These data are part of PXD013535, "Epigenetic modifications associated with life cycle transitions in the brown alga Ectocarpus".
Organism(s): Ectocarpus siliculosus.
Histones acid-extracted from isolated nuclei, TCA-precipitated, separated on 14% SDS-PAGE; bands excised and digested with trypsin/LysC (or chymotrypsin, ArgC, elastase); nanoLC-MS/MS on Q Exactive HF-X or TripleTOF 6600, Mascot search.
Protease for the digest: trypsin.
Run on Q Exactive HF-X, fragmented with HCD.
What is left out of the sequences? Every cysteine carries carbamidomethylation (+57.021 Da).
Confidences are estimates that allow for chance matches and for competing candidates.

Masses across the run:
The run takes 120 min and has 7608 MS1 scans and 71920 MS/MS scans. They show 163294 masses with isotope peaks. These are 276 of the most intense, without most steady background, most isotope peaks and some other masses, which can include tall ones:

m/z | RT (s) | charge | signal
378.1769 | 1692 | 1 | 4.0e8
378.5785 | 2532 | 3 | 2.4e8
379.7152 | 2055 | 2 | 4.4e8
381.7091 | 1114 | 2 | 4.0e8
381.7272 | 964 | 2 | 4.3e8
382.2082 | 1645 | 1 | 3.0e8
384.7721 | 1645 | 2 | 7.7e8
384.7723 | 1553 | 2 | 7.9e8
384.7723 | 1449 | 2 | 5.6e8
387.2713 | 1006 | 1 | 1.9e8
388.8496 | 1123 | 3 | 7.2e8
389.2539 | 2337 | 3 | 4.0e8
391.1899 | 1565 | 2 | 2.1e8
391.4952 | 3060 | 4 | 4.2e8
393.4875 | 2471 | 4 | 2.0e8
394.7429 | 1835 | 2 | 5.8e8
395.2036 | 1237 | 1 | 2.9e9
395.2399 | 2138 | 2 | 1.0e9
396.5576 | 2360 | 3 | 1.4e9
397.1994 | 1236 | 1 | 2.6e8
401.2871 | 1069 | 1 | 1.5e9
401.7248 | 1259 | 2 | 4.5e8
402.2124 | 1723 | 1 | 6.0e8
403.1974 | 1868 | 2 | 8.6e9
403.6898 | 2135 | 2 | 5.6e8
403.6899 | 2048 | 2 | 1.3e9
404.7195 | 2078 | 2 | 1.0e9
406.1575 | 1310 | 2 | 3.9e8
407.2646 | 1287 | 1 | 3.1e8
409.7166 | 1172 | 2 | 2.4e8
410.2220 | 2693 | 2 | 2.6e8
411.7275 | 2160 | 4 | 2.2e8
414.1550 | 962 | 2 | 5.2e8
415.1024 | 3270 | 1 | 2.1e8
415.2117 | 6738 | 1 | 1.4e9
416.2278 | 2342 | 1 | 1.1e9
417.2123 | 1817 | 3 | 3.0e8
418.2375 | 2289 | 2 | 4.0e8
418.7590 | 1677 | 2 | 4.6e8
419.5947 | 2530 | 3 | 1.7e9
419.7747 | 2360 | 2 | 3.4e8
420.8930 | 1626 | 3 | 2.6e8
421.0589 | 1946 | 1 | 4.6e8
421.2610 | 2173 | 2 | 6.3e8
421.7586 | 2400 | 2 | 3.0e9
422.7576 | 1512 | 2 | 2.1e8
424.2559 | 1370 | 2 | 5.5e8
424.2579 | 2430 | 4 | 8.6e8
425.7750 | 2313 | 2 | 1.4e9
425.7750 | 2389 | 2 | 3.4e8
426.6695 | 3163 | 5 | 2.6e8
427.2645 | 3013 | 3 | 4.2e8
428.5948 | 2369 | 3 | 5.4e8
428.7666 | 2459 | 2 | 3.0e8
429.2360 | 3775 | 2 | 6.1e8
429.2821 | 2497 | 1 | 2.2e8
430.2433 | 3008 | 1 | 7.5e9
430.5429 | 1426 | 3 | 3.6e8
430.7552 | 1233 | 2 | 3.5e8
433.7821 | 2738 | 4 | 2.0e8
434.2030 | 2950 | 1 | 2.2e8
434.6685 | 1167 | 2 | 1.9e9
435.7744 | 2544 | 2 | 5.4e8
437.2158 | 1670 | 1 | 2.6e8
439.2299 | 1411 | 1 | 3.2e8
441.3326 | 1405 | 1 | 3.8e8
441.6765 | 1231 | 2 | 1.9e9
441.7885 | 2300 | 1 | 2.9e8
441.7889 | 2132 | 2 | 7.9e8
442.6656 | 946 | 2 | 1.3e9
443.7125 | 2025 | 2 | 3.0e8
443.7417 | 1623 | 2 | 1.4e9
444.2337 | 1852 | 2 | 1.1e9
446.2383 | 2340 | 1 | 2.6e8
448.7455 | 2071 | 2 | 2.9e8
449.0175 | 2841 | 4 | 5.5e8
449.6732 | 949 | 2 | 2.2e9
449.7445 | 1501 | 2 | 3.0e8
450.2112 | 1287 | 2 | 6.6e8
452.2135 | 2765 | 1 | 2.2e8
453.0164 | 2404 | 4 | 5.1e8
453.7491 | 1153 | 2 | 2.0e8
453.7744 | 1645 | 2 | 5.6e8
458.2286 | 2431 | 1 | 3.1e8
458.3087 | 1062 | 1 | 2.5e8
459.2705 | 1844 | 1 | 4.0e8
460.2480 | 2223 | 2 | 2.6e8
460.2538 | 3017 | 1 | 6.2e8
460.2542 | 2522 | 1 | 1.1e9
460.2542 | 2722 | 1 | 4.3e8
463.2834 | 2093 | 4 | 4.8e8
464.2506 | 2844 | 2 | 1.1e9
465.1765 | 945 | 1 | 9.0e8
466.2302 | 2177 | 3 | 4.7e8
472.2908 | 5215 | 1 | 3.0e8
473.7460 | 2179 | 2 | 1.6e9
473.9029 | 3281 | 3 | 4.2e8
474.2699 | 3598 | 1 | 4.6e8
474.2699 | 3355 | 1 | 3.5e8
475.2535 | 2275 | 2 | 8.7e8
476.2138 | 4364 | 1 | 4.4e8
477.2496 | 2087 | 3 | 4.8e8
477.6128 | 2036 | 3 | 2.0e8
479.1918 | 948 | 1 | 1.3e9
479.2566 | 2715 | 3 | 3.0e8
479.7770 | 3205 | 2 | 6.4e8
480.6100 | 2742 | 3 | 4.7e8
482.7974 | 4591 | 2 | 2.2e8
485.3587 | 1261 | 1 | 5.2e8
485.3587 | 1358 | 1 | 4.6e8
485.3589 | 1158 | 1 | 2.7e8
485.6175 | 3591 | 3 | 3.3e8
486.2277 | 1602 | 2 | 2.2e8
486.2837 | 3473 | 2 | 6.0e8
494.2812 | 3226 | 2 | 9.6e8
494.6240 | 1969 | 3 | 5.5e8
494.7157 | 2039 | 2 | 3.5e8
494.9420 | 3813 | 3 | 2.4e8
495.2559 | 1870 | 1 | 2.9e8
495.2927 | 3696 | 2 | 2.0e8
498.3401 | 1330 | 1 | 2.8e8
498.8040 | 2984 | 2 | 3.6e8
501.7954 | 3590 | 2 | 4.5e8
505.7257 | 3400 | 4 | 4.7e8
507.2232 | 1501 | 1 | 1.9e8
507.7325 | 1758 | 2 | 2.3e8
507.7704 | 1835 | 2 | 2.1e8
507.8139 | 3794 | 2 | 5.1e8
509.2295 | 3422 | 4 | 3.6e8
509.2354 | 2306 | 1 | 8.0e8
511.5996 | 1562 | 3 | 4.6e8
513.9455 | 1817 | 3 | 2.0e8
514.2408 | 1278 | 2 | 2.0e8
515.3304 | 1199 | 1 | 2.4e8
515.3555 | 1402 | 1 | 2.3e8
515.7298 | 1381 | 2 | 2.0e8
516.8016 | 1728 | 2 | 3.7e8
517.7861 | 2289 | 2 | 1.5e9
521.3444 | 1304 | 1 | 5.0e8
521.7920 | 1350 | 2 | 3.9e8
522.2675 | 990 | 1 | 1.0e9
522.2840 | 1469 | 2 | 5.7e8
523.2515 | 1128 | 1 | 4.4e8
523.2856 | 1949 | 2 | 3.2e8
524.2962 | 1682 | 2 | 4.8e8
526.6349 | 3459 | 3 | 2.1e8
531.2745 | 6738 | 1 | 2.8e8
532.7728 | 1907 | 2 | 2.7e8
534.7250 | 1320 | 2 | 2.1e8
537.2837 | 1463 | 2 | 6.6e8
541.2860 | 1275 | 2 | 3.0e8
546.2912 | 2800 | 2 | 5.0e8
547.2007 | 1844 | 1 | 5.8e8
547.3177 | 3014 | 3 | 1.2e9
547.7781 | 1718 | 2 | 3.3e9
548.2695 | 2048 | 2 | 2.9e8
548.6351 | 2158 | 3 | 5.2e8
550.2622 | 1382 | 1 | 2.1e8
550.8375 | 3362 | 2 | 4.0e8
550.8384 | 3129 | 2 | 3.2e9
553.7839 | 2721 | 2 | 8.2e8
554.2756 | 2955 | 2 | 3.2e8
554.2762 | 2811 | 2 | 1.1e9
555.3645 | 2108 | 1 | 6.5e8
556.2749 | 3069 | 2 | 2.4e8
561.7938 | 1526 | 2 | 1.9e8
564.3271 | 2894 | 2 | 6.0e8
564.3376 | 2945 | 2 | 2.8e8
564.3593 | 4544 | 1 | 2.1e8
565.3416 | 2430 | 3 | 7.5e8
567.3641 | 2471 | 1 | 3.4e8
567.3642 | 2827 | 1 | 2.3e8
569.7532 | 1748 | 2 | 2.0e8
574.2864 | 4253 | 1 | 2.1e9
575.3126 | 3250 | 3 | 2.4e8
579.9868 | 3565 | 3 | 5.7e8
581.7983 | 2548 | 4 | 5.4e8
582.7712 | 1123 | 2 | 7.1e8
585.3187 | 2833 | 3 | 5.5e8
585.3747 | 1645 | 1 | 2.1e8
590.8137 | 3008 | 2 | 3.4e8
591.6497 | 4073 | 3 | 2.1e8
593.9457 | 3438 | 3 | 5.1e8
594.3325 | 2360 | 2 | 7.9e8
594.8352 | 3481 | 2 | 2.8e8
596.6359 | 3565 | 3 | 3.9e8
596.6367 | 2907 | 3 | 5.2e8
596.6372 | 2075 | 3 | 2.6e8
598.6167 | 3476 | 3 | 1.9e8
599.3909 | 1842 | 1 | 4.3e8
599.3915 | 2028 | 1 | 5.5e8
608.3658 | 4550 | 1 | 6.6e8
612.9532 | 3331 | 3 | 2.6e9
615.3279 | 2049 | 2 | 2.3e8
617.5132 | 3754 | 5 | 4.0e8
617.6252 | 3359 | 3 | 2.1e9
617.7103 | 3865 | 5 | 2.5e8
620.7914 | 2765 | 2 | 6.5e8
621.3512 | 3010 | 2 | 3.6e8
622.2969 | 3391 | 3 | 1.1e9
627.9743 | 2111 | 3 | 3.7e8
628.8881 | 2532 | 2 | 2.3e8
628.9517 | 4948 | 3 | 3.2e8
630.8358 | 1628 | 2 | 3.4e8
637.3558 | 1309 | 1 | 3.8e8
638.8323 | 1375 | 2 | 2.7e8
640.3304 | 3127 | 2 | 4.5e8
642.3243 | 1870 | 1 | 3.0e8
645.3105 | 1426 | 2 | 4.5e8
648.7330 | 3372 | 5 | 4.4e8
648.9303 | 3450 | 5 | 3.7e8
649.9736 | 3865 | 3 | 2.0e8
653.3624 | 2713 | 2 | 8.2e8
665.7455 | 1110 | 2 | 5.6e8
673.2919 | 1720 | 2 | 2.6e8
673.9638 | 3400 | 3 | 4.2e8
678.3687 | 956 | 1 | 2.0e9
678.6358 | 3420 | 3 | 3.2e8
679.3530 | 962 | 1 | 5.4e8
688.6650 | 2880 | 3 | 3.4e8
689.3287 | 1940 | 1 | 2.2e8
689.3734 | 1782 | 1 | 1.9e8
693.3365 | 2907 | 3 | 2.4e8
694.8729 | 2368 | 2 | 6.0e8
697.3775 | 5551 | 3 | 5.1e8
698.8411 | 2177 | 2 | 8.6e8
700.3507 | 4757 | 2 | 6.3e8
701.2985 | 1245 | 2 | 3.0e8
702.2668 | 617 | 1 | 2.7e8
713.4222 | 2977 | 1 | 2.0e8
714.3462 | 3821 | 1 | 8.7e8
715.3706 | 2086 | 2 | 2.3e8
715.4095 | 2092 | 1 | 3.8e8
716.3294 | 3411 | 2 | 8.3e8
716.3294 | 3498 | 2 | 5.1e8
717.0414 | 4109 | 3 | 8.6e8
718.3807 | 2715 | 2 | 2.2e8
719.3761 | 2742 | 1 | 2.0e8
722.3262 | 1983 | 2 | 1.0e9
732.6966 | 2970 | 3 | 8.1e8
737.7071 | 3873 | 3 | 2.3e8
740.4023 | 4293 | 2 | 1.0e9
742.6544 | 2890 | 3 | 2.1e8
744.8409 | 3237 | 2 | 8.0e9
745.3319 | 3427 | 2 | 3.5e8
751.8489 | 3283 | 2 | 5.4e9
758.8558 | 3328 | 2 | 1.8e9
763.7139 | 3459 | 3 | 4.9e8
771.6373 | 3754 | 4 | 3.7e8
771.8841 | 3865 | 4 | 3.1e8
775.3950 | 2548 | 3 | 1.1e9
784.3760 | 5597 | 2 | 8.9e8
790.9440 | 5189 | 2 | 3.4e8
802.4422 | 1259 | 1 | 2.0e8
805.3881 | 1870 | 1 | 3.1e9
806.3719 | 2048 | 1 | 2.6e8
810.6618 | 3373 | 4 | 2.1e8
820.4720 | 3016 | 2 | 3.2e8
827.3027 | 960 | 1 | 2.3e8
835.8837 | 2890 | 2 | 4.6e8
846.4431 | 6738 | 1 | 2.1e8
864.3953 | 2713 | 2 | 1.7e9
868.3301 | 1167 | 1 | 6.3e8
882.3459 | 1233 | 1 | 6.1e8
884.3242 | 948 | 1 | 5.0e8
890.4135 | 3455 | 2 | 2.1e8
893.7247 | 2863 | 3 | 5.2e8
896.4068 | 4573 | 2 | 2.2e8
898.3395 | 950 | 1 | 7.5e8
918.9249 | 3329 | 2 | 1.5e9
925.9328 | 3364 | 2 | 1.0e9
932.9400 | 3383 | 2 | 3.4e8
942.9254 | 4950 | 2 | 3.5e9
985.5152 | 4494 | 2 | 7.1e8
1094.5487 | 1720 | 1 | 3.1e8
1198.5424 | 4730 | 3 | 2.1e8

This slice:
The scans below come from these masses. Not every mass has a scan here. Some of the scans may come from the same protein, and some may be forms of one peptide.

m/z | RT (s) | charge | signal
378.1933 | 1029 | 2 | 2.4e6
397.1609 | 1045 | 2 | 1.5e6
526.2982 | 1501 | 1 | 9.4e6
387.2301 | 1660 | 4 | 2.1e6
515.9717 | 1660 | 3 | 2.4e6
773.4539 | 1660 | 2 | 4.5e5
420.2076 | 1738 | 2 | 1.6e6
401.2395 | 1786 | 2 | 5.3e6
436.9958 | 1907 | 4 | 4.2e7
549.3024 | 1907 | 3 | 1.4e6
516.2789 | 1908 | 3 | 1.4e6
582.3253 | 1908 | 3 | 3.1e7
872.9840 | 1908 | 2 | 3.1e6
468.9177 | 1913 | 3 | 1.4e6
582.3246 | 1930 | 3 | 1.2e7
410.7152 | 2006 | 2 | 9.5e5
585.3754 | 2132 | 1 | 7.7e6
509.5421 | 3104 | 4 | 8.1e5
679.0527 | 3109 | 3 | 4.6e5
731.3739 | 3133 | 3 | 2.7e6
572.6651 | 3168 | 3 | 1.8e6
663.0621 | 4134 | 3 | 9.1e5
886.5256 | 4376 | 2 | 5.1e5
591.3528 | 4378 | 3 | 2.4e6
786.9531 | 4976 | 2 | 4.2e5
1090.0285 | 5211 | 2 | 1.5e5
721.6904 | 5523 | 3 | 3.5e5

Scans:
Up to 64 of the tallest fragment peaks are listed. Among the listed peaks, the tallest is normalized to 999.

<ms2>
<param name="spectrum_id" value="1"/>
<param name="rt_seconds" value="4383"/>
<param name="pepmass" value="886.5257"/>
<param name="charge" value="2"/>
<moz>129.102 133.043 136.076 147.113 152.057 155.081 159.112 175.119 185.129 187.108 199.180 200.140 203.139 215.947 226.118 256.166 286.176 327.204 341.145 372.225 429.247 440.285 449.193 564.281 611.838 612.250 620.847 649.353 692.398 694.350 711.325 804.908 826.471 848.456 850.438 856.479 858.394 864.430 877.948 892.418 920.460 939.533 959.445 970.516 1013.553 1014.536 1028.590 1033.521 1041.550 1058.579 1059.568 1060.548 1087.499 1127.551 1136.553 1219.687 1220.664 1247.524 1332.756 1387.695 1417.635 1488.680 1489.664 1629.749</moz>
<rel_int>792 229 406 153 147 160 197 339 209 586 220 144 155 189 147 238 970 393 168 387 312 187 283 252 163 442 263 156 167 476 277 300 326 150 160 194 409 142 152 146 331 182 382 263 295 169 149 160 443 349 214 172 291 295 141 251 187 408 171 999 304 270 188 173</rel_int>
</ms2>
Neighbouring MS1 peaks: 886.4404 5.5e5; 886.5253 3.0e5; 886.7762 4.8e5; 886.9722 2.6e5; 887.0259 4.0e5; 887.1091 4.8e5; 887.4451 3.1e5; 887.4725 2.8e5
Sequence: LAAAILGGVDGIHIVPGAK
Est. probability: 90%
Next best: none
Protein: rRNA 2'-O-methyltransferase fibrillarin (Esi_0055_0035, D7G473)
Assignments:
129.102 → y1-18
147.113 → y1
185.129 → b2
200.140 → y2-18
256.166 → b3
327.204 → b4
372.225 → y4
440.285 → b5
1219.687 → y13
1332.756 → y14

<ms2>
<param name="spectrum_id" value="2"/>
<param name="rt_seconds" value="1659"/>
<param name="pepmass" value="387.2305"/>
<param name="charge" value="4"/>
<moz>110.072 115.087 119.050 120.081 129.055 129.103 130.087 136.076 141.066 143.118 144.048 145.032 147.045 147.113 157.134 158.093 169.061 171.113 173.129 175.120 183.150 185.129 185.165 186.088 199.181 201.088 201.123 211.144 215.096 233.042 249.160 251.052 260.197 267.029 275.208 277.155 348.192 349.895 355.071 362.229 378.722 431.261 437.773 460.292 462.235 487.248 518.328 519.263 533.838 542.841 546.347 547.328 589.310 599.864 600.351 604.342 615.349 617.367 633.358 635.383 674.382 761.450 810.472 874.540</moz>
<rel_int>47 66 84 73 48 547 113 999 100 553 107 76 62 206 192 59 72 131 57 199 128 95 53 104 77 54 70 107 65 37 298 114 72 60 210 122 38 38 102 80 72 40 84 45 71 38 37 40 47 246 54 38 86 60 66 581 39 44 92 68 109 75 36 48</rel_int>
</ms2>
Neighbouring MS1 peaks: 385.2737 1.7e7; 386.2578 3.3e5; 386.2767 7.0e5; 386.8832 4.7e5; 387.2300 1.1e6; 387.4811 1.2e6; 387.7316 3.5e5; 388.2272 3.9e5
Sequence: YLANPLIKDKDKK
Est. probability: 99%
Next best: none
Protein: ATP synthase subunit delta, chloroplastic (atpD, D1J796)
Assignments:
129.103 → y1-18
130.087 → y1-17
136.076 → imm(Y)
147.113 → y1
249.160 → a2
275.208 → y2
277.155 → b2
348.192 → b3
362.229 → y9(3+)
437.773 → y7(2+)
462.235 → b4
518.328 → y4
533.838 → y9-18(2+)
542.841 → y9(2+)
599.864 → y10(2+)
615.349 → y5-18
633.358 → y5
635.383 → y11(2+)
761.450 → y6
874.540 → y7

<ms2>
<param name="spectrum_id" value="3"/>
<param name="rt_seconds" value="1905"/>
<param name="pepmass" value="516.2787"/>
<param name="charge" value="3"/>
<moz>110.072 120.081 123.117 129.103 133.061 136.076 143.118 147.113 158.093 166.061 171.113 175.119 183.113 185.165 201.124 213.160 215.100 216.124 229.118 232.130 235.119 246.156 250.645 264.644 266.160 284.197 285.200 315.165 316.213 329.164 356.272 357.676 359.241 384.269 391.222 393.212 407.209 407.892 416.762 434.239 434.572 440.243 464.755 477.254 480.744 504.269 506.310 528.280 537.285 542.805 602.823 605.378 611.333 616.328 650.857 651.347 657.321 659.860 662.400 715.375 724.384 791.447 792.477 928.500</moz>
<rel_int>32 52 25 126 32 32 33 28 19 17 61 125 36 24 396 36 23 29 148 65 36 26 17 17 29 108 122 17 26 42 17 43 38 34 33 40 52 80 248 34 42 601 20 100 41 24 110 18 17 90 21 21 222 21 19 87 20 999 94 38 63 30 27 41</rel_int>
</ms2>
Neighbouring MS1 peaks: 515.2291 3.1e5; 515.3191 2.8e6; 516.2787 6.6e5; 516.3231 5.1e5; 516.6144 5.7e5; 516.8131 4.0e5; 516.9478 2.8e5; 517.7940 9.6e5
Sequence: VEPHRHEGVFIAR
Est. probability: 99%
Next best: none
Protein: rRNA 2'-O-methyltransferase fibrillarin (Esi_0055_0035, D7G473)
Assignments:
110.072 → imm(H)
120.081 → imm(F)
158.093 → y1-17
175.119 → y1
201.124 → a2
229.118 → b2
235.119 → PH internal
246.156 → y2
359.241 → y3
391.222 → PHR internal
407.892 → y10(3+)
440.243 → y11(3+)
464.755 → y8(2+)
506.310 → y4
528.280 → PHRH internal
542.805 → y9(2+)
602.823 → y10-17(2+)
605.378 → y5
611.333 → y10(2+)
650.857 → y11-18(2+)
651.347 → b11(2+)
657.321 → PHRHE internal
659.860 → y11(2+)
662.400 → y6
715.375 → y12-18(2+)
724.384 → y12(2+)
791.447 → y7
928.500 → y8

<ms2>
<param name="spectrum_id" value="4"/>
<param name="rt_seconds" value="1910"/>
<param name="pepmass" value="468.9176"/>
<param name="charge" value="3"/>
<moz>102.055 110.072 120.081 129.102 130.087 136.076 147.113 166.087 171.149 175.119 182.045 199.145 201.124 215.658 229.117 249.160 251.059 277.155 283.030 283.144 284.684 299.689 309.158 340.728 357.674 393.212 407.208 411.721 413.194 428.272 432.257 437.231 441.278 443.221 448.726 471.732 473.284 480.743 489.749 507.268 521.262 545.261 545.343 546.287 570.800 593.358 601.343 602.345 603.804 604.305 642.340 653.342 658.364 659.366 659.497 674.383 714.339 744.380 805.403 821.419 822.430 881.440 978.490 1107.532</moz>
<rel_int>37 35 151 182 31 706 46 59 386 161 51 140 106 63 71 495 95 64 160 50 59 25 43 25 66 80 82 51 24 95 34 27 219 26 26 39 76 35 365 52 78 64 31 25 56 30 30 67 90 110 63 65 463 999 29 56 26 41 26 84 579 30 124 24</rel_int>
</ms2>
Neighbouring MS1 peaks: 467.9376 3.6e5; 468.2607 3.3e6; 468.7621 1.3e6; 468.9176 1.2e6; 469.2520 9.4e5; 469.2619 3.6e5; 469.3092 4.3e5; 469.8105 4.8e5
Sequence: VVVEPHRHEGVF
Est. probability: 99%
Next best: none
Protein: rRNA 2'-O-methyltransferase fibrillarin (Esi_0055_0035, D7G473)
Assignments:
102.055 → imm(E)
110.072 → imm(H)
120.081 → imm(F)
166.087 → y1
171.149 → a2
199.145 → b2
480.743 → y8-18(2+)
489.749 → y8(2+)
545.261 → y9-18(2+)
570.800 → b10(2+)
603.804 → y10(2+)
604.305 → y10(2+) 13C
653.342 → y11(2+)
744.380 → y6
881.440 → y7
978.490 → y8
1107.532 → y9

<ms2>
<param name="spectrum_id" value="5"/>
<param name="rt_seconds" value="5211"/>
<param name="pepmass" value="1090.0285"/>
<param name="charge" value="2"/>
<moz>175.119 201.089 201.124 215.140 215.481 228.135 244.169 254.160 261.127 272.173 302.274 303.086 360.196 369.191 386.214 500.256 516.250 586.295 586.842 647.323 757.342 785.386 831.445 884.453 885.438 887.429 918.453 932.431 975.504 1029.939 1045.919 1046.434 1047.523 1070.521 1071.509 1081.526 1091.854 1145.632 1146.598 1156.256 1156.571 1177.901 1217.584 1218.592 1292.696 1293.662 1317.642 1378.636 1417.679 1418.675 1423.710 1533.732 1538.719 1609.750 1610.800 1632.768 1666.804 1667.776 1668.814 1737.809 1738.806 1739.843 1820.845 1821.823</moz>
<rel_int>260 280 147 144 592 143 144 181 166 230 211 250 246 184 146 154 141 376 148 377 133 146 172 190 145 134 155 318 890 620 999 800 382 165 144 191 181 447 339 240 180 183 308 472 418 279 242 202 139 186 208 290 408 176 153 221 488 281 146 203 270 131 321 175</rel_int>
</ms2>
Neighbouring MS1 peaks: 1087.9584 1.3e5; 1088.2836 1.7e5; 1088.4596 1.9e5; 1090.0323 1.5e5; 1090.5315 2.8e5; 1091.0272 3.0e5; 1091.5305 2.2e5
Sequence: M(ox)LVGMVDTVFADVAQPDQAR
Est. probability: 90%
Next best: none
Protein: rRNA 2'-O-methyltransferase fibrillarin (Esi_0055_0035, D7G473)
Assignments:
175.119 → y1
261.127 → b2
360.196 → b3
586.295 → y5
647.323 → b6
785.386 → y7
884.453 → y8
1070.521 → y10
1081.526 → prec-17(2+)
1217.584 → y11
1417.679 → y13
1418.675 → y13 13C

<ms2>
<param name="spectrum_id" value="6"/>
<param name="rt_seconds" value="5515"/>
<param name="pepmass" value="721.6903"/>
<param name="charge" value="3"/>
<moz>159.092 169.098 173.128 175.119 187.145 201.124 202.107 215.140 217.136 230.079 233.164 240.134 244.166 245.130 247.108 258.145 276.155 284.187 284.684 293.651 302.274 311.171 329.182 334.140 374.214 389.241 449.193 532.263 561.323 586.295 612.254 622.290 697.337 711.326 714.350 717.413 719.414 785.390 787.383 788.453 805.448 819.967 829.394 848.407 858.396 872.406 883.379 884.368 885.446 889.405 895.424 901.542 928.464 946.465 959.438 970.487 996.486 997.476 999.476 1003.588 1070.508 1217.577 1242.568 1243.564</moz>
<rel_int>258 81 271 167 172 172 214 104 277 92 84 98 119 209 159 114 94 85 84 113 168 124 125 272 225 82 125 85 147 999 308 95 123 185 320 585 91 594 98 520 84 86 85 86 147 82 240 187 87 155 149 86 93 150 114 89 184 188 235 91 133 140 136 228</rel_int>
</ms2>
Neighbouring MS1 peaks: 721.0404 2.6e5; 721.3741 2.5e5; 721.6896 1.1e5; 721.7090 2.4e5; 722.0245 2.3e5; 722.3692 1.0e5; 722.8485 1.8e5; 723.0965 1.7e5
Relative to scan 5, this peptide measures about 15.99 Da lighter. Recurring here: that scan's y1, y5, y7, y10 and y11. Shifted by that mass: scan 5's b2 to 245.130.
Sequence: MLVGMVDTVFADVAQPDQAR
Est. probability: 99%
Next best: none
Protein: rRNA 2'-O-methyltransferase fibrillarin (Esi_0055_0035, D7G473)
Assignments:
175.119 → y1
217.136 → a2
245.130 → b2
293.651 → y5(2+)
334.140 → FAD internal
374.214 → y3
532.263 → b5
586.295 → y5
697.337 → y6-17
714.350 → y6
785.390 → y7
829.394 → b8-18
928.464 → b9-18
946.465 → b9
999.476 → y9
1070.508 → y10
1217.577 → y11
Probably co-isolated: YPSISYGDLYTLAGVTAIEK (3+), giving y2 276.155, y3 389.241, y5 561.323, y7 717.413, y8 788.453, b8 883.379

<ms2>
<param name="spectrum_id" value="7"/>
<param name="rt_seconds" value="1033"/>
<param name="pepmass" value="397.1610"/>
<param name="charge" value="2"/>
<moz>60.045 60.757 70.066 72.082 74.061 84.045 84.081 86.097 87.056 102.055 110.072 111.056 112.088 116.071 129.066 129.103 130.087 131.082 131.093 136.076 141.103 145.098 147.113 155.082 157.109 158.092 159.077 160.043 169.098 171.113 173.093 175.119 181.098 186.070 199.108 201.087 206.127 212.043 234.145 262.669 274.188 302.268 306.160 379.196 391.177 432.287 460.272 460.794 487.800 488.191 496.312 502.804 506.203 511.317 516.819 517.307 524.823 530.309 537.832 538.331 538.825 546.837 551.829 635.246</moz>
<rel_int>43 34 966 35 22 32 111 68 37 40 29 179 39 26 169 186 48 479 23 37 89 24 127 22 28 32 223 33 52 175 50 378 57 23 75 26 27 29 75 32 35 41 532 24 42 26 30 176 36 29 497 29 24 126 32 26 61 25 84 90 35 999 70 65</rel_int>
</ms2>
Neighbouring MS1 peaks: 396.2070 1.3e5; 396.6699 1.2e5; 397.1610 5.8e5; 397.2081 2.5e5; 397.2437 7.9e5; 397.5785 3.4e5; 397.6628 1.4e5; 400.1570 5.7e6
Sequence: no reliable match

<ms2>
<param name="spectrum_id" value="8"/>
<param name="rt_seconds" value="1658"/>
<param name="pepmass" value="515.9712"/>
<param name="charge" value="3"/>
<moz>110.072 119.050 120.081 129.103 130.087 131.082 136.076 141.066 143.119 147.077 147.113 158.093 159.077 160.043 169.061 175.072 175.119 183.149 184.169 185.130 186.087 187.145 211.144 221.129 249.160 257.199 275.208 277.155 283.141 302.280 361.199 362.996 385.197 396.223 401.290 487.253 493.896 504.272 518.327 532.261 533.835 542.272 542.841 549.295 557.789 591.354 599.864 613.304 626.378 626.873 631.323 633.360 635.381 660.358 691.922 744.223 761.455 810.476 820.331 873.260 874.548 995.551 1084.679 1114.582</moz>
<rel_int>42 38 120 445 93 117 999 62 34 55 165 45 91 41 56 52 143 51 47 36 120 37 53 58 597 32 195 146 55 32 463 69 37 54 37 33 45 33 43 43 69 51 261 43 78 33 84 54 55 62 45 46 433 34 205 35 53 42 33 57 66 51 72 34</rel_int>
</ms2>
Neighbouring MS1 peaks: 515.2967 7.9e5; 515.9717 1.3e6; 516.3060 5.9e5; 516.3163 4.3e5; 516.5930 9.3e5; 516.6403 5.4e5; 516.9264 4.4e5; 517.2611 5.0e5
The same neutral mass as scan 2, at another charge and at about the same time. Shared peaks include scan 2's y2, y4, y5, y6, y7, y9(2+), y10(2+) and y11(2+).
Sequence: YLANPLIKDKDKK
Est. probability: 99%
Next best: none
Protein: ATP synthase subunit delta, chloroplastic (atpD, D1J796)
Assignments:
129.103 → y1-18
130.087 → y1-17
136.076 → imm(Y)
147.113 → y1
158.093 → AN-28 internal
183.149 → PL-28 internal
185.130 → LA internal
186.087 → AN internal
211.144 → PL internal
249.160 → a2
257.199 → y2-18
275.208 → y2
277.155 → b2
283.141 → ANP internal
396.223 → LANP internal
487.253 → KDKD internal
518.327 → y4
533.835 → y9-18(2+)
542.841 → y9(2+)
591.354 → y10-17(2+)
599.864 → y10(2+)
626.378 → y11-18(2+)
626.873 → y11-17(2+)
633.360 → y5
635.381 → y11(2+)
691.922 → y12(2+)
761.455 → y6
874.548 → y7
1084.679 → y9

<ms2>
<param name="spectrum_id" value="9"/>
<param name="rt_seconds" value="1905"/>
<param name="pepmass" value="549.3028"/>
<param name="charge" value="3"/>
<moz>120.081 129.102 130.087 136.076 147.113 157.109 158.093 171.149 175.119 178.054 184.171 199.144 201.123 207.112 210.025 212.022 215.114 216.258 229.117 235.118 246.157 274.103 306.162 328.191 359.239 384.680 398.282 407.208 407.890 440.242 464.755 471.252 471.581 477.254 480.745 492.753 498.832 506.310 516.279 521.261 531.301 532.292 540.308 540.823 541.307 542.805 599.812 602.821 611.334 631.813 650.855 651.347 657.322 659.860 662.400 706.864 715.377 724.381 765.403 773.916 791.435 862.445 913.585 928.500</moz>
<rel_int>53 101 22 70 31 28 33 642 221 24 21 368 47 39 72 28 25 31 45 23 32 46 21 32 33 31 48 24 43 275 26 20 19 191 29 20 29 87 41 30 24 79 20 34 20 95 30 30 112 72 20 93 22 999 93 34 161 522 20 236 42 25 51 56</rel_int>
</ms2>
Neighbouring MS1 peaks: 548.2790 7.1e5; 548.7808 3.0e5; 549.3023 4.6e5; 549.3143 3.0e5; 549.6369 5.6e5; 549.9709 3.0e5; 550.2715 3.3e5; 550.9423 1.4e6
Against scan 3, the neutral mass is about 99.07 Da heavier. The two peak together, so the shorter may have broken off the longer in the ion source. The peaks in common include scan 3's y7, y8, y8(2+), y9(2+), y10(2+), y11(2+), y11(3+) and y12(2+). Moved by the same mass: scan 3's b2 to 328.191 (b3 here).
Sequence: VVEPHRHEGVFIAR
Est. probability: 99%
Next best: none
Protein: rRNA 2'-O-methyltransferase fibrillarin (Esi_0055_0035, D7G473)
Assignments:
120.081 → imm(F)
157.109 → y1-18
158.093 → y1-17
171.149 → a2
175.119 → y1
199.144 → b2
201.123 → VE-28 internal
229.117 → VE internal
235.118 → PH internal
246.157 → y2
328.191 → b3
359.239 → y3
440.242 → y11(3+)
464.755 → y8(2+)
492.753 → b8(2+)
506.310 → y4
516.279 → y13(3+)
521.261 → b9(2+)
542.805 → y9(2+)
602.821 → y10-17(2+)
611.334 → y10(2+)
650.855 → y11-18(2+)
651.347 → y11-17(2+)
657.322 → PHRHE internal
659.860 → y11(2+)
662.400 → y6
715.377 → y12-18(2+)
724.381 → y12(2+)
765.403 → y13-17(2+)
773.916 → y13(2+)
791.435 → y7
928.500 → y8

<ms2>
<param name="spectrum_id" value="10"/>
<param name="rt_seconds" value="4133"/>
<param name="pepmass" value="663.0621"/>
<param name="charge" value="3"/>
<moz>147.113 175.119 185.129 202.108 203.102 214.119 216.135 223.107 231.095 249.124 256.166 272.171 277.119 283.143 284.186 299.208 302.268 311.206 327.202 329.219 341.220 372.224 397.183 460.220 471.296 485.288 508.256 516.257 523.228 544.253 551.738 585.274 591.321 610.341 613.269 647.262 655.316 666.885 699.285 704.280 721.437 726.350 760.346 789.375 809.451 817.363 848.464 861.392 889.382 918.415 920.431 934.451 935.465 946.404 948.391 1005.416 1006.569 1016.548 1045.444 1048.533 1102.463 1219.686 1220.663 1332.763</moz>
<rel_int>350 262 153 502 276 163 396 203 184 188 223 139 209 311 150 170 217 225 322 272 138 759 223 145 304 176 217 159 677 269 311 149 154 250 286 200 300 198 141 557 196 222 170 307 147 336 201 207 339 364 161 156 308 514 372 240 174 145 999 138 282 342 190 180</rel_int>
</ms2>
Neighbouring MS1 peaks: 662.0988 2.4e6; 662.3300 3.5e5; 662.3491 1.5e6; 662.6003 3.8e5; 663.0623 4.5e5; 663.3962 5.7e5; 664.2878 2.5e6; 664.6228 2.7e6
Relative to scan 1, this peptide measures about 215.13 Da heavier. Shared peaks include scan 1's y1, y4, y13 and y14. Moved by the same mass: scan 1's b3 to 471.296 (b5 here).
Sequence: SKLAAAILGGVDGIHIVPGAK
Est. probability: 90%
Next best: none
Protein: rRNA 2'-O-methyltransferase fibrillarin (Esi_0055_0035, D7G473)
Assignments:
147.113 → y1
214.119 → AAA internal
216.135 → b2
256.166 → LAA internal
311.206 → b3-18
327.202 → LAAA internal
329.219 → b3
341.220 → ILGG internal
372.224 → y4
471.296 → b5
610.341 → y13(2+)
666.885 → y14(2+)
721.437 → y7
1006.569 → y10
1219.686 → y13
1332.763 → y14

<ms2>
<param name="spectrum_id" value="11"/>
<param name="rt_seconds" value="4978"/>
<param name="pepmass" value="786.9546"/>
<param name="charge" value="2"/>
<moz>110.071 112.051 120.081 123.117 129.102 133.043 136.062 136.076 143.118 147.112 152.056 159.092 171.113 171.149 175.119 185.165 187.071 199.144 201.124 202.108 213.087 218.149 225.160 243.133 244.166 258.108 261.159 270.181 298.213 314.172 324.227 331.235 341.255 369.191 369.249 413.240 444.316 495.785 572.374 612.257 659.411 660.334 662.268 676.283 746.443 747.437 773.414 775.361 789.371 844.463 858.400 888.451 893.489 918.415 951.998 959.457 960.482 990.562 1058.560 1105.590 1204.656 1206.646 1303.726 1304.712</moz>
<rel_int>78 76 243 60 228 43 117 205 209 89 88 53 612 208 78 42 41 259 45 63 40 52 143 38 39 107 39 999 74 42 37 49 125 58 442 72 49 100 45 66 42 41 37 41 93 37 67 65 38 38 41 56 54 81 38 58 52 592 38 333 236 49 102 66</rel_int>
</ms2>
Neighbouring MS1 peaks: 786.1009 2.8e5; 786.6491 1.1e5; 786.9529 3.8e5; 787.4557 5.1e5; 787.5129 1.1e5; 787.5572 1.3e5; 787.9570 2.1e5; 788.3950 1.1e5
Sequence: AVVVVDPFSSGALLAK
Est. probability: 99%
Next best: none
Protein: ATP-grasp domain-containing protein (Esi_0332_0013, D7FXU1)
Assignments:
120.081 → imm(F)
129.102 → y1-18
143.118 → a2
147.112 → y1
171.113 → b2
171.149 → VV-28 internal
199.144 → VV internal
201.124 → y2-17
213.087 → DP internal
218.149 → y2
270.181 → b3
298.213 → VVV internal
314.172 → VVD internal
331.235 → y3
341.255 → a4
369.249 → b4
413.240 → VVVD internal
444.316 → y4
495.785 → y10(2+)
572.374 → y6
659.411 → y7
746.443 → y8
990.562 → y10
1058.560 → b11
1105.590 → y11
1204.656 → y12
1303.726 → y13

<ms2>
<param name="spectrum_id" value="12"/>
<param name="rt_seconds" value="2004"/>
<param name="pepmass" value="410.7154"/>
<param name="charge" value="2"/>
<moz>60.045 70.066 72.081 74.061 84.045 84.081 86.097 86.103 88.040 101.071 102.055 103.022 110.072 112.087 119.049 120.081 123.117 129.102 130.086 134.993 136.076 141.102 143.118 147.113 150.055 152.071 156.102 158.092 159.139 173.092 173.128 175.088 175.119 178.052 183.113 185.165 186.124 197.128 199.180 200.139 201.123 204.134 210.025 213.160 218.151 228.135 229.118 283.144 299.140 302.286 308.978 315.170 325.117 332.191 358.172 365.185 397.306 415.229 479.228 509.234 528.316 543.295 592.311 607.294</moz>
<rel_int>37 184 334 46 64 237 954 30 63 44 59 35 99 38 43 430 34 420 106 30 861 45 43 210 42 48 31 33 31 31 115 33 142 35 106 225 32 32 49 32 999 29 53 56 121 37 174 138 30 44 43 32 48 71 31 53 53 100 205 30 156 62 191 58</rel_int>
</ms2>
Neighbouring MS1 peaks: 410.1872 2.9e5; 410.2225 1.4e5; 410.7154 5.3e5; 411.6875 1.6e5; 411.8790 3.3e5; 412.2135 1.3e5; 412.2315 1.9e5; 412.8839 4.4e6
Sequence: DLINM(ox)AK
Est. probability: 85%
Next best: something else 15%
Protein: rRNA 2'-O-methyltransferase fibrillarin (Esi_0055_0035, D7G473)
Assignments:
84.081 → imm(K-17)
86.097 → imm(L/I)
88.040 → a1
129.102 → y1-18
130.086 → y1-17
147.113 → y1
200.139 → y2-18
201.123 → a2
218.151 → y2
229.118 → b2
365.185 → y3
415.229 → y4-64
479.228 → y4
528.316 → y5-64
592.311 → y5

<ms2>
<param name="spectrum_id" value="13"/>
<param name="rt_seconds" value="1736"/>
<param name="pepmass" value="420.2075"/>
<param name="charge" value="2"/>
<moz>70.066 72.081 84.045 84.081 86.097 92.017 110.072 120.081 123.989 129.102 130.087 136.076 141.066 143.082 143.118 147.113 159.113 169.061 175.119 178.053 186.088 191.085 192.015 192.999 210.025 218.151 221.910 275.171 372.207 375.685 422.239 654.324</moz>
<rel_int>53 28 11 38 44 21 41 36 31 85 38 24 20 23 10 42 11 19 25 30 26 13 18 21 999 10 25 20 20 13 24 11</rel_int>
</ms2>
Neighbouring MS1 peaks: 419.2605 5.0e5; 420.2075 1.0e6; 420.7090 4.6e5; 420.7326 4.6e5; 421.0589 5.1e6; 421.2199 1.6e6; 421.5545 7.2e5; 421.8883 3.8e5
Sequence: ANTMFGAK
Est. probability: 90%
Next best: none
Protein: ATP synthase subunit delta, chloroplastic (atpD, D1J796)
Assignments:
84.081 → imm(K-17)
120.081 → imm(F)
129.102 → y1-18
130.087 → y1-17
147.113 → y1
169.061 → b2-17
186.088 → b2
218.151 → y2
275.171 → y3
375.685 → y7-18(2+)
422.239 → y4
654.324 → y6

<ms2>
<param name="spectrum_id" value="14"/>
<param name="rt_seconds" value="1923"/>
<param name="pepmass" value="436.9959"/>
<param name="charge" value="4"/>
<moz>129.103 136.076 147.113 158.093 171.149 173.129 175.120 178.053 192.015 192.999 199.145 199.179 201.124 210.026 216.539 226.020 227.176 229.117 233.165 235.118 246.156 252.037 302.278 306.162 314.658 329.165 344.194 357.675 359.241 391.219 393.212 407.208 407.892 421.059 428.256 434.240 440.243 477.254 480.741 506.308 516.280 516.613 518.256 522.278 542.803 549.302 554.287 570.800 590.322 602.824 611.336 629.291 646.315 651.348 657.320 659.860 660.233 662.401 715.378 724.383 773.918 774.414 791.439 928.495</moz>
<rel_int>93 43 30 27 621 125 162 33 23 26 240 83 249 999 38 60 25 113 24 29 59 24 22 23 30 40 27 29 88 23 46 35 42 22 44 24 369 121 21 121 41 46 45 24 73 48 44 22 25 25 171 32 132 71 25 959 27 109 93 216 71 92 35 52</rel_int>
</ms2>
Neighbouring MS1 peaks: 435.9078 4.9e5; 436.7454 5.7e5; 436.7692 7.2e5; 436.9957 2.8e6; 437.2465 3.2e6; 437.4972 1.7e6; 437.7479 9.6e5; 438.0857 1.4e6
Compared with scan 9, this peptide measures about 99.07 Da heavier. The two peak together, so the shorter may have broken off the longer in the ion source. Recurring here: that scan's y8, y9(2+), y10(2+), y11(2+), y11(3+), y12(2+), y13(2+) and y13(3+). Moved by the same mass, divided by the ion's charge: that scan's b9(2+) to 570.800 (b10(2+) here).
Sequence: VVVEPHRHEGVFIAR
Est. probability: 99%
Next best: none
Protein: rRNA 2'-O-methyltransferase fibrillarin (Esi_0055_0035, D7G473)
Assignments:
158.093 → y1-17
171.149 → a2
175.120 → y1
199.145 → b2
201.124 → VE-28 internal
229.117 → VE internal
235.118 → PH internal
246.156 → y2
359.241 → y3
391.219 → PHR internal
407.892 → y10(3+)
440.243 → y11(3+)
506.308 → y4
516.280 → y13(3+)
516.613 → y13(3+) 13C
542.803 → y9(2+)
549.302 → y14(3+)
570.800 → b10(2+)
602.824 → y10-17(2+)
611.336 → y10(2+)
651.348 → y11-17(2+)
657.320 → PHRHE internal
659.860 → y11(2+)
662.401 → y6
715.378 → y12-18(2+)
724.383 → y12(2+)
773.918 → y13(2+)
774.414 → y7-17
791.439 → y7
928.495 → y8

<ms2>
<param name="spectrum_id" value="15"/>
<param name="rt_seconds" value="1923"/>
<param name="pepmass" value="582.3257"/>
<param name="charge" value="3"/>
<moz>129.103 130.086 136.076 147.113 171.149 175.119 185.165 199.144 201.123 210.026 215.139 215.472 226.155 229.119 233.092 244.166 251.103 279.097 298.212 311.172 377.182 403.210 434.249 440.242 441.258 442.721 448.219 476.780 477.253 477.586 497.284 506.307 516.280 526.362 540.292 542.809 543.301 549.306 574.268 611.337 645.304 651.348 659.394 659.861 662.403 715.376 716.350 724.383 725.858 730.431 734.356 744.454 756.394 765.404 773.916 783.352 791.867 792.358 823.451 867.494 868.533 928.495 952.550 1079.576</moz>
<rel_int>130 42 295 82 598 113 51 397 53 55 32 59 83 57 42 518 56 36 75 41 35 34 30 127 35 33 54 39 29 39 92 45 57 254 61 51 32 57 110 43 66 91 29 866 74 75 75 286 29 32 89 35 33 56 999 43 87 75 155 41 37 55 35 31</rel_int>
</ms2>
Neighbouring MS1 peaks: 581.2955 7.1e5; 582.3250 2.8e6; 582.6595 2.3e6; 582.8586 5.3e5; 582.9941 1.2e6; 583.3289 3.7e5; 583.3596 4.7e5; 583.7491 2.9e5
The same neutral mass as scan 14, in a different charge state and at about the same time. Recurring here: scan 14's y8, y9(2+), y10(2+), y11(2+), y12(2+), y13(2+), y13(3+) and y14(3+).
Sequence: VVVEPHRHEGVFIAR
Est. probability: 99%
Next best: none
Protein: rRNA 2'-O-methyltransferase fibrillarin (Esi_0055_0035, D7G473)
Assignments:
171.149 → a2
175.119 → y1
199.144 → b2
201.123 → VE-28 internal
229.119 → VE internal
298.212 → b3
506.307 → y4
516.280 → y13(3+)
542.809 → y9(2+)
549.306 → y14(3+)
611.337 → y10(2+)
651.348 → y11-17(2+)
659.861 → y11(2+)
662.403 → y6
715.376 → y12-18(2+)
724.383 → y12(2+)
765.404 → y13-17(2+)
773.916 → y13(2+)
823.451 → y14(2+)
928.495 → y8

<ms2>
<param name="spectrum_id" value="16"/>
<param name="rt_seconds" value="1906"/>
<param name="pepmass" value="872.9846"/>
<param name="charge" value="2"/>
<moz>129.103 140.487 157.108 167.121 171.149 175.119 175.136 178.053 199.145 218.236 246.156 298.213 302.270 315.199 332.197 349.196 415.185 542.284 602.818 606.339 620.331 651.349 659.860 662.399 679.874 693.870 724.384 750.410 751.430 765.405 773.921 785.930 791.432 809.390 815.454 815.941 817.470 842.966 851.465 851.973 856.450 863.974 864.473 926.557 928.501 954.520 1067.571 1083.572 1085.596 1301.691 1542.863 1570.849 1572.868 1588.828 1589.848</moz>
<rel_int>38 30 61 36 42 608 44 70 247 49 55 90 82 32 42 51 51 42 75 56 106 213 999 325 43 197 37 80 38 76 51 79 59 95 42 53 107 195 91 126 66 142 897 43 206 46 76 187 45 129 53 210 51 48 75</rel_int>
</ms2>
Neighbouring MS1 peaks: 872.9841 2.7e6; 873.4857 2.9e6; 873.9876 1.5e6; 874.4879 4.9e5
The same neutral mass as scan 14, at another charge and at about the same time. The peaks in common include scan 14's b2, y1, y2, y6, y8, y11(2+), y12(2+) and y13(2+).
Sequence: VVVEPHRHEGVFIAR
Est. probability: 99%
Next best: none
Protein: rRNA 2'-O-methyltransferase fibrillarin (Esi_0055_0035, D7G473)
Assignments:
157.108 → y1-18
171.149 → a2
175.119 → y1
199.145 → b2
246.156 → y2
298.213 → b3
332.197 → FIA internal
542.284 → b9(2+)
602.818 → y10-17(2+)
620.331 → b11(2+)
651.349 → y11-17(2+)
659.860 → y11(2+)
662.399 → y6
693.870 → b12(2+)
724.384 → y12(2+)
750.410 → b13(2+)
765.405 → y13-17(2+)
773.921 → y13(2+)
785.930 → b14(2+)
817.470 → b7
863.974 → prec-18(2+)
864.473 → prec-17(2+)
928.501 → y8
954.520 → b8
1067.571 → y9-17
1083.572 → b9
1301.691 → y11-17
1542.863 → a14
1570.849 → b14

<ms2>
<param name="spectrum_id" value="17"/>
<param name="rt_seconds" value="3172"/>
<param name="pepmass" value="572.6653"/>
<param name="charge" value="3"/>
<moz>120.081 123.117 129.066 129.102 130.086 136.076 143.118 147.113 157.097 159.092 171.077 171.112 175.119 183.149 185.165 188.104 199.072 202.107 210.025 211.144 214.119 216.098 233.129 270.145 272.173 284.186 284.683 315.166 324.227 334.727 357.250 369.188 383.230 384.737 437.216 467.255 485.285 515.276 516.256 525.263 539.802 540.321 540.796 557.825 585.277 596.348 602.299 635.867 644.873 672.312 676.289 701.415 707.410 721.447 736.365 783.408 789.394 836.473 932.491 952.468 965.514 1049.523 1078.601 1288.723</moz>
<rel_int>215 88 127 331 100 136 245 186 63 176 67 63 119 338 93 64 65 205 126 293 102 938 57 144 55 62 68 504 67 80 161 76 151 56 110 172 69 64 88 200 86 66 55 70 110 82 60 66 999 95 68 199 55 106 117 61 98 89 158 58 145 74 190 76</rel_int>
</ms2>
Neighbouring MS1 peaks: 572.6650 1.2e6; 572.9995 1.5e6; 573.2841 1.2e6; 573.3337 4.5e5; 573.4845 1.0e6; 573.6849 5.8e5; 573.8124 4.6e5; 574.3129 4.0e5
Sequence: TNVIPIIEDARHPLK
Est. probability: 99%
Next best: none
Protein: rRNA 2'-O-methyltransferase fibrillarin (Esi_0055_0035, D7G473)
Assignments:
129.102 → y1-18
130.086 → y1-17
147.113 → y1
183.149 → IP-28 internal
188.104 → a2
199.072 → b2-17
211.144 → IP internal
214.119 → NV internal
216.098 → b2
315.166 → b3
324.227 → IPI internal
357.250 → y3
539.802 → y9(2+)
596.348 → y10(2+)
635.867 → y11-18(2+)
644.873 → y11(2+)
701.415 → y12(2+)
721.447 → y6
836.473 → y7
965.514 → y8
1078.601 → y9

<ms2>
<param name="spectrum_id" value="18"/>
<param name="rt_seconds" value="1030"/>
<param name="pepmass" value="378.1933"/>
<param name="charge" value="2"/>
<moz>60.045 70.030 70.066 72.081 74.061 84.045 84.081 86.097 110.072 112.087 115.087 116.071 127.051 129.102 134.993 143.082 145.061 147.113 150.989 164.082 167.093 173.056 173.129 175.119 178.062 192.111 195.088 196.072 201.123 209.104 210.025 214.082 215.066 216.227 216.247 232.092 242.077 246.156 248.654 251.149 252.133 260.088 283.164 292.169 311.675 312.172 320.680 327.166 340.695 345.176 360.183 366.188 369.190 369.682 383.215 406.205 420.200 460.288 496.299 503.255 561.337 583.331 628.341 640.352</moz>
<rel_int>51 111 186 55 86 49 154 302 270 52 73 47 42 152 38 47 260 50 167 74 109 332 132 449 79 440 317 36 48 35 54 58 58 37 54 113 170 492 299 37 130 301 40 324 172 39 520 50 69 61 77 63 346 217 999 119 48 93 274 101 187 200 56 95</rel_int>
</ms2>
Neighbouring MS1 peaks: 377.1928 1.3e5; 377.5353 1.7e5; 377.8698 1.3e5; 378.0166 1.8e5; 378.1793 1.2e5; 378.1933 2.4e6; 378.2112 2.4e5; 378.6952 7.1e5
Sequence: GDSIHAR
Est. probability: 70%
Next best: something else 30%
Protein: Attractin/MKLN-like beta-propeller domain-containing protein (Esi_0187_0029, D7FP81), if the peptide is right
Assignments:
60.045 → imm(S)
86.097 → imm(L/I)
110.072 → imm(H)
112.087 → imm(R-17)
145.061 → a2
173.056 → b2
173.129 → SI-28 internal
175.119 → y1
201.123 → SI internal
209.104 → HA internal
232.092 → a3
242.077 → b3-18
246.156 → y2
248.654 → y4(2+)
251.149 → IH internal
260.088 → b3
283.164 → y5-18(2+)
292.169 → y5(2+)
366.188 → y3-17
369.190 → prec-18(2+)
369.682 → prec-17(2+)
383.215 → y3
496.299 → y4
583.331 → y5

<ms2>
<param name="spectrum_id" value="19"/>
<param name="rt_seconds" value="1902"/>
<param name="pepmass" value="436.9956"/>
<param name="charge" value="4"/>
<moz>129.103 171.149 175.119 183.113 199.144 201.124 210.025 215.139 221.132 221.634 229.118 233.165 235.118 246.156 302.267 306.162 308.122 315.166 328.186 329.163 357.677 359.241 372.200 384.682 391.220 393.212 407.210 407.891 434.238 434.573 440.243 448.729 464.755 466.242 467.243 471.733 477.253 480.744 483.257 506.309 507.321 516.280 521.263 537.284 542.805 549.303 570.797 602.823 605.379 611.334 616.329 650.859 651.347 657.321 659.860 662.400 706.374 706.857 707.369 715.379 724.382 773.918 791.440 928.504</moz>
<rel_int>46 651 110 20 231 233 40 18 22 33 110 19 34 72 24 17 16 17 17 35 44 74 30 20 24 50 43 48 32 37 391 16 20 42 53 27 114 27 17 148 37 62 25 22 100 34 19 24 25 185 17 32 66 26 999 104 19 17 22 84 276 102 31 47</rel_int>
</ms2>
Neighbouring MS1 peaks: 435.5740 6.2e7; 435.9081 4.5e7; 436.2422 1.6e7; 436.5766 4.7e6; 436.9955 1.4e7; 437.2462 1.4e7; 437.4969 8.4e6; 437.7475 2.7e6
The same precursor as scan 14 and at about the same time. Recurring here: that scan's y10(2+), y10(3+), y11(2+), y11(3+), y12(2+), y13(2+), y13(3+) and y14(3+).
Sequence: VVVEPHRHEGVFIAR
Est. probability: 99%
Next best: none
Protein: rRNA 2'-O-methyltransferase fibrillarin (Esi_0055_0035, D7G473)
Assignments:
171.149 → a2
175.119 → y1
199.144 → b2
201.124 → VE-28 internal
229.118 → VE internal
235.118 → PH internal
246.156 → y2
328.186 → VVE internal
359.241 → y3
391.220 → PHR internal
407.891 → y10(3+)
440.243 → y11(3+)
464.755 → y8(2+)
483.257 → y12(3+)
506.309 → y4
516.280 → y13(3+)
542.805 → y9(2+)
549.303 → y14(3+)
570.797 → b10(2+)
602.823 → y10-17(2+)
605.379 → y5
611.334 → y10(2+)
650.859 → y11-18(2+)
651.347 → y11-17(2+)
657.321 → PHRHE internal
659.860 → y11(2+)
662.400 → y6
715.379 → y12-18(2+)
724.382 → y12(2+)
773.918 → y13(2+)
791.440 → y7
928.504 → y8

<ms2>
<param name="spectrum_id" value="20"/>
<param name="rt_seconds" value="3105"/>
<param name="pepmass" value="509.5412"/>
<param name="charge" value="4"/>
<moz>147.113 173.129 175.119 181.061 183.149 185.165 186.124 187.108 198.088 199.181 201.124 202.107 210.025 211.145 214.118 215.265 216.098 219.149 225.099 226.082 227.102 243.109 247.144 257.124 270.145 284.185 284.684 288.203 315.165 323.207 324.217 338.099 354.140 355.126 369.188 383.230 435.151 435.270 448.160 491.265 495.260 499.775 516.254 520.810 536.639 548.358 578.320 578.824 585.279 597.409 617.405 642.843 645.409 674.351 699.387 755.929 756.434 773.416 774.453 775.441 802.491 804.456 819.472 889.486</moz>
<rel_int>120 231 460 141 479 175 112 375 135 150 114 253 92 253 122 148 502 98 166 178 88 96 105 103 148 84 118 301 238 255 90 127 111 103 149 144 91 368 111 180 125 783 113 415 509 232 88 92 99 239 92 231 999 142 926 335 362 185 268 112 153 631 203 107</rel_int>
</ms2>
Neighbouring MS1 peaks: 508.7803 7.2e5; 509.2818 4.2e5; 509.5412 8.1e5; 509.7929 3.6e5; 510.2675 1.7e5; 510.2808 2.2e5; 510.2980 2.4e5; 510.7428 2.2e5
Relative to scan 17, this peptide measures about 319.16 Da heavier. Recurring here: scan 17's b2 and b3. Shifted by that mass, divided by the ion's charge: that scan's y9(2+) to 699.387 (y11(2+) here), y10(2+) to 755.929 (y12(2+) here), y11(2+) to 804.456 (y13(2+) here).
Sequence: TNVIPIIEDARHPLKYR
Est. probability: 99%
Next best: none
Protein: rRNA 2'-O-methyltransferase fibrillarin (Esi_0055_0035, D7G473)
Assignments:
175.119 → y1
198.088 → b2-18
216.098 → b2
315.165 → b3
520.810 → y8(2+)
536.639 → y13(3+)
578.320 → y9(2+)
578.824 → y9(2+) 13C
642.843 → y10(2+)
699.387 → y11(2+)
755.929 → y12(2+)
756.434 → y12(2+) 13C
804.456 → y13(2+)
Probably co-isolated: QNEPLFLR (2+), giving b2 243.109, y2 288.203, y3 435.270, y4 548.358, y5 645.409, y6 774.453

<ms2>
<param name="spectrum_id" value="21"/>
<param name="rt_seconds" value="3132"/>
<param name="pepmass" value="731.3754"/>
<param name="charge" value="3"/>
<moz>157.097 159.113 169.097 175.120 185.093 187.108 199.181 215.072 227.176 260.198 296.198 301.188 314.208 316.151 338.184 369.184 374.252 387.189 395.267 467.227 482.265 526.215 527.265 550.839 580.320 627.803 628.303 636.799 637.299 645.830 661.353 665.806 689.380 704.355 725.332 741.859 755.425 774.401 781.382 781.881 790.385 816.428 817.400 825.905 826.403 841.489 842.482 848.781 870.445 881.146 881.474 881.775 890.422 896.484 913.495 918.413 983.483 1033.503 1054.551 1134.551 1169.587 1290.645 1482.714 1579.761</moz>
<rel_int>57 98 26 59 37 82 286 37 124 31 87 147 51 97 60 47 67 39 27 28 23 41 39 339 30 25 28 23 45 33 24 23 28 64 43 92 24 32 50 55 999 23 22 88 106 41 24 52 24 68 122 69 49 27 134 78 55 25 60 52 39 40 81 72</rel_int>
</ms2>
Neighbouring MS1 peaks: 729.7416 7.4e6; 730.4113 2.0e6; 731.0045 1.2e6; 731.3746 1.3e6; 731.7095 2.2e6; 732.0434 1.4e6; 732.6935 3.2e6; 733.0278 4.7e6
Sequence: LISVEAPPSEDGTTSKIEYR
Est. probability: 99%
Next best: none
Protein: rRNA 2'-O-methyltransferase fibrillarin (Esi_0055_0035, D7G473)
Assignments:
157.097 → PS-28 internal
159.113 → SV-28 internal
169.097 → AP internal
175.120 → y1
185.093 → PS internal
187.108 → SV internal
199.181 → a2
227.176 → b2
296.198 → b3-18
314.208 → b3
316.151 → SVE internal
338.184 → y2
387.189 → SVEA internal
395.267 → b4-18
467.227 → y3
526.215 → PPSED internal
580.320 → y4
741.859 → y13(2+)
781.382 → y14-18(2+)
781.881 → y14-17(2+)
790.385 → y14(2+)
817.400 → y15-17(2+)
825.905 → y15(2+)
826.403 → y15(2+) 13C
890.422 → y16(2+)
896.484 → y7
983.483 → y18(2+)
1054.551 → y9
1169.587 → y10
1482.714 → y13
1579.761 → y14

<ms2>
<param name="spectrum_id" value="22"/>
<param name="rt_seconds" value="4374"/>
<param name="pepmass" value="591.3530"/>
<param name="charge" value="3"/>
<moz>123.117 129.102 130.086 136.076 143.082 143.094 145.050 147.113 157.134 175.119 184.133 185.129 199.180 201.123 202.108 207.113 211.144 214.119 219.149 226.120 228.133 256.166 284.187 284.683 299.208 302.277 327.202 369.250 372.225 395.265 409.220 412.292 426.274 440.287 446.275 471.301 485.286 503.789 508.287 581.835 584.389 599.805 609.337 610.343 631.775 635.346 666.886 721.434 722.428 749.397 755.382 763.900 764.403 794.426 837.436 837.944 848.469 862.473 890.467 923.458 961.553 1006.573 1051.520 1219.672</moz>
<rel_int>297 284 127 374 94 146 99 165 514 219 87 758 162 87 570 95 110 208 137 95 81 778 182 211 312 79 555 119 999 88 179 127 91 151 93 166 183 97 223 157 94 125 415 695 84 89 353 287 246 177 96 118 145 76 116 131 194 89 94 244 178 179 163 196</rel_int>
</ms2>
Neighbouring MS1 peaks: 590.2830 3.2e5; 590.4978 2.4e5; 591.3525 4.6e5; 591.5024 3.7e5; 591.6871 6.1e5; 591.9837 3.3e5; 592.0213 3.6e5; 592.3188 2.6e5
Same neutral mass as scan 1, in a different charge state and at about the same time. Shared peaks include scan 1's b2, b3, b4, b5, y1, y4 and y13.
Sequence: LAAAILGGVDGIHIVPGAK
Est. probability: 99%
Next best: none
Protein: rRNA 2'-O-methyltransferase fibrillarin (Esi_0055_0035, D7G473)
Assignments:
129.102 → y1-18
130.086 → y1-17
143.082 → AA internal
147.113 → y1
157.134 → a2
185.129 → b2
201.123 → y2-17
214.119 → AAA internal
226.120 → PGA internal
228.133 → LGG internal
256.166 → b3
299.208 → a4
327.202 → b4
369.250 → AAIL internal
372.225 → y4
412.292 → a5
440.287 → b5
446.275 → y9(2+)
503.789 → y10(2+)
581.835 → y12(2+)
610.343 → y13(2+)
666.886 → y14(2+)
721.434 → y7
1006.573 → y10
1219.672 → y13
Probably co-isolated: VFYRDIEQLTVYAR (3+), giving y1 175.119, y3 409.220, y4 508.287, y5 609.337, b6 794.426, b7 923.458, b8 1051.520

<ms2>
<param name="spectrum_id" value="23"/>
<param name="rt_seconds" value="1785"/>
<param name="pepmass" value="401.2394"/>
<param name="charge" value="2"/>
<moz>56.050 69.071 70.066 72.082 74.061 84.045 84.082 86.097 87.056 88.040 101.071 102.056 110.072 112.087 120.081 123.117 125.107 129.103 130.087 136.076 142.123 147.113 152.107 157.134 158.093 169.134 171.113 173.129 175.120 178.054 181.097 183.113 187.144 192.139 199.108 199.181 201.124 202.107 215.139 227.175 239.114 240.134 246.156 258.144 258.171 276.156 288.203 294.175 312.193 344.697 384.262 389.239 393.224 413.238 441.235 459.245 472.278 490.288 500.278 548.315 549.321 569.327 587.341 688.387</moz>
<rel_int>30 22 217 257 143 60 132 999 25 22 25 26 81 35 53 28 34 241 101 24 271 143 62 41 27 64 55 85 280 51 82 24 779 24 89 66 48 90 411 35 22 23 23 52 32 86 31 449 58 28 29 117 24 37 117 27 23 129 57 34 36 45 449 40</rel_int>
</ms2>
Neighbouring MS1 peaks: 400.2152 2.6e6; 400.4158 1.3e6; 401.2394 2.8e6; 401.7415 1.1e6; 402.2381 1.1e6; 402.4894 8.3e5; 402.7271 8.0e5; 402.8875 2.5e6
Sequence: ITPTLEK
Est. probability: 99%
Next best: none
Protein: ATP synthase subunit delta, chloroplastic (atpD, D1J796)
Assignments:
70.066 → imm(P)
74.061 → imm(T)
84.045 → imm(E-18)
84.082 → imm(K-17)
86.097 → imm(L/I)
102.056 → imm(E)
129.103 → y1-18
130.087 → y1-17
147.113 → y1
171.113 → TP-28 internal
181.097 → TP-18 internal
187.144 → a2
199.108 → TP internal
215.139 → b2
258.144 → y2-18
276.156 → y2
294.175 → y5(2+)
312.193 → b3
344.697 → y6(2+)
389.239 → y3
413.238 → b4
441.235 → PTLE internal
472.278 → y4-18
490.288 → y4
569.327 → y5-18
587.341 → y5
688.387 → y6

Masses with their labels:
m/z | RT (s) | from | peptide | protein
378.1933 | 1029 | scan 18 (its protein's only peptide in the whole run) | GDSIHAR (uncertain) | Attractin/MKLN-like beta-propeller domain-containing protein (D7FP81), if the peptide is right (rests on one peptide)
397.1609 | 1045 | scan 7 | no label | -
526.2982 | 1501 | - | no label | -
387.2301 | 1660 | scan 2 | YLANPLIKDKDKK | atpD
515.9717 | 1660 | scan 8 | YLANPLIKDKDKK | atpD
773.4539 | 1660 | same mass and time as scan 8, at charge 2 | YLANPLIKDKDKK | atpD
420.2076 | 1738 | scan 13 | ANTMFGAK | atpD
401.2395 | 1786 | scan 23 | ITPTLEK | atpD
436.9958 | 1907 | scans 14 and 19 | VVVEPHRHEGVFIAR | rRNA 2'-O-methyltransferase fibrillarin (D7G473)
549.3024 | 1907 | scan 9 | VVEPHRHEGVFIAR | rRNA 2'-O-methyltransferase fibrillarin (D7G473)
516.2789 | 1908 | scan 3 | VEPHRHEGVFIAR | rRNA 2'-O-methyltransferase fibrillarin (D7G473)
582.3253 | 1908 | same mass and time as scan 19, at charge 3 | VVVEPHRHEGVFIAR | rRNA 2'-O-methyltransferase fibrillarin (D7G473)
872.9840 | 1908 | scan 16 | VVVEPHRHEGVFIAR | rRNA 2'-O-methyltransferase fibrillarin (D7G473)
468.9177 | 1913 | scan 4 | VVVEPHRHEGVF | rRNA 2'-O-methyltransferase fibrillarin (D7G473)
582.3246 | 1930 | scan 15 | VVVEPHRHEGVFIAR | rRNA 2'-O-methyltransferase fibrillarin (D7G473)
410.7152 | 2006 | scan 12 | DLINM(ox)AK | rRNA 2'-O-methyltransferase fibrillarin (D7G473)
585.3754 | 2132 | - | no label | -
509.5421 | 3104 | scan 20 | TNVIPIIEDARHPLKYR | rRNA 2'-O-methyltransferase fibrillarin (D7G473)
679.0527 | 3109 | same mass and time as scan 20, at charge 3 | TNVIPIIEDARHPLKYR | rRNA 2'-O-methyltransferase fibrillarin (D7G473)
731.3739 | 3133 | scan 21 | LISVEAPPSEDGTTSKIEYR | rRNA 2'-O-methyltransferase fibrillarin (D7G473)
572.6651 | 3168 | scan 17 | TNVIPIIEDARHPLK | rRNA 2'-O-methyltransferase fibrillarin (D7G473)
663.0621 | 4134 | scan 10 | SKLAAAILGGVDGIHIVPGAK | rRNA 2'-O-methyltransferase fibrillarin (D7G473)
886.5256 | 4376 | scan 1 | LAAAILGGVDGIHIVPGAK | rRNA 2'-O-methyltransferase fibrillarin (D7G473)
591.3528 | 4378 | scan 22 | LAAAILGGVDGIHIVPGAK | rRNA 2'-O-methyltransferase fibrillarin (D7G473)
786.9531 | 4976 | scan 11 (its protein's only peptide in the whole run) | AVVVVDPFSSGALLAK | ATP-grasp domain-containing protein (D7FXU1) (rests on one peptide)
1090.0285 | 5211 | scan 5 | M(ox)LVGMVDTVFADVAQPDQAR | rRNA 2'-O-methyltransferase fibrillarin (D7G473)
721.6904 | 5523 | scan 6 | MLVGMVDTVFADVAQPDQAR | rRNA 2'-O-methyltransferase fibrillarin (D7G473)

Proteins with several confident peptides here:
- Scans 1, 3, 4, 5, 6, 9, 10, 12, 14, 15, 16, 17, 19, 20, 21 and 22: 11 peptides of rRNA 2'-O-methyltransferase fibrillarin (Esi_0055_0035, D7G473). These scans cover residues 7-21, 43-62, 69-89, 126-132 and 135-171 of its 250 residues.
- Scans 2, 8, 13 and 23: 3 peptides of ATP synthase subunit delta, chloroplastic (atpD, D1J796). These scans cover residues 2-9 and 53-72 of its 205 residues.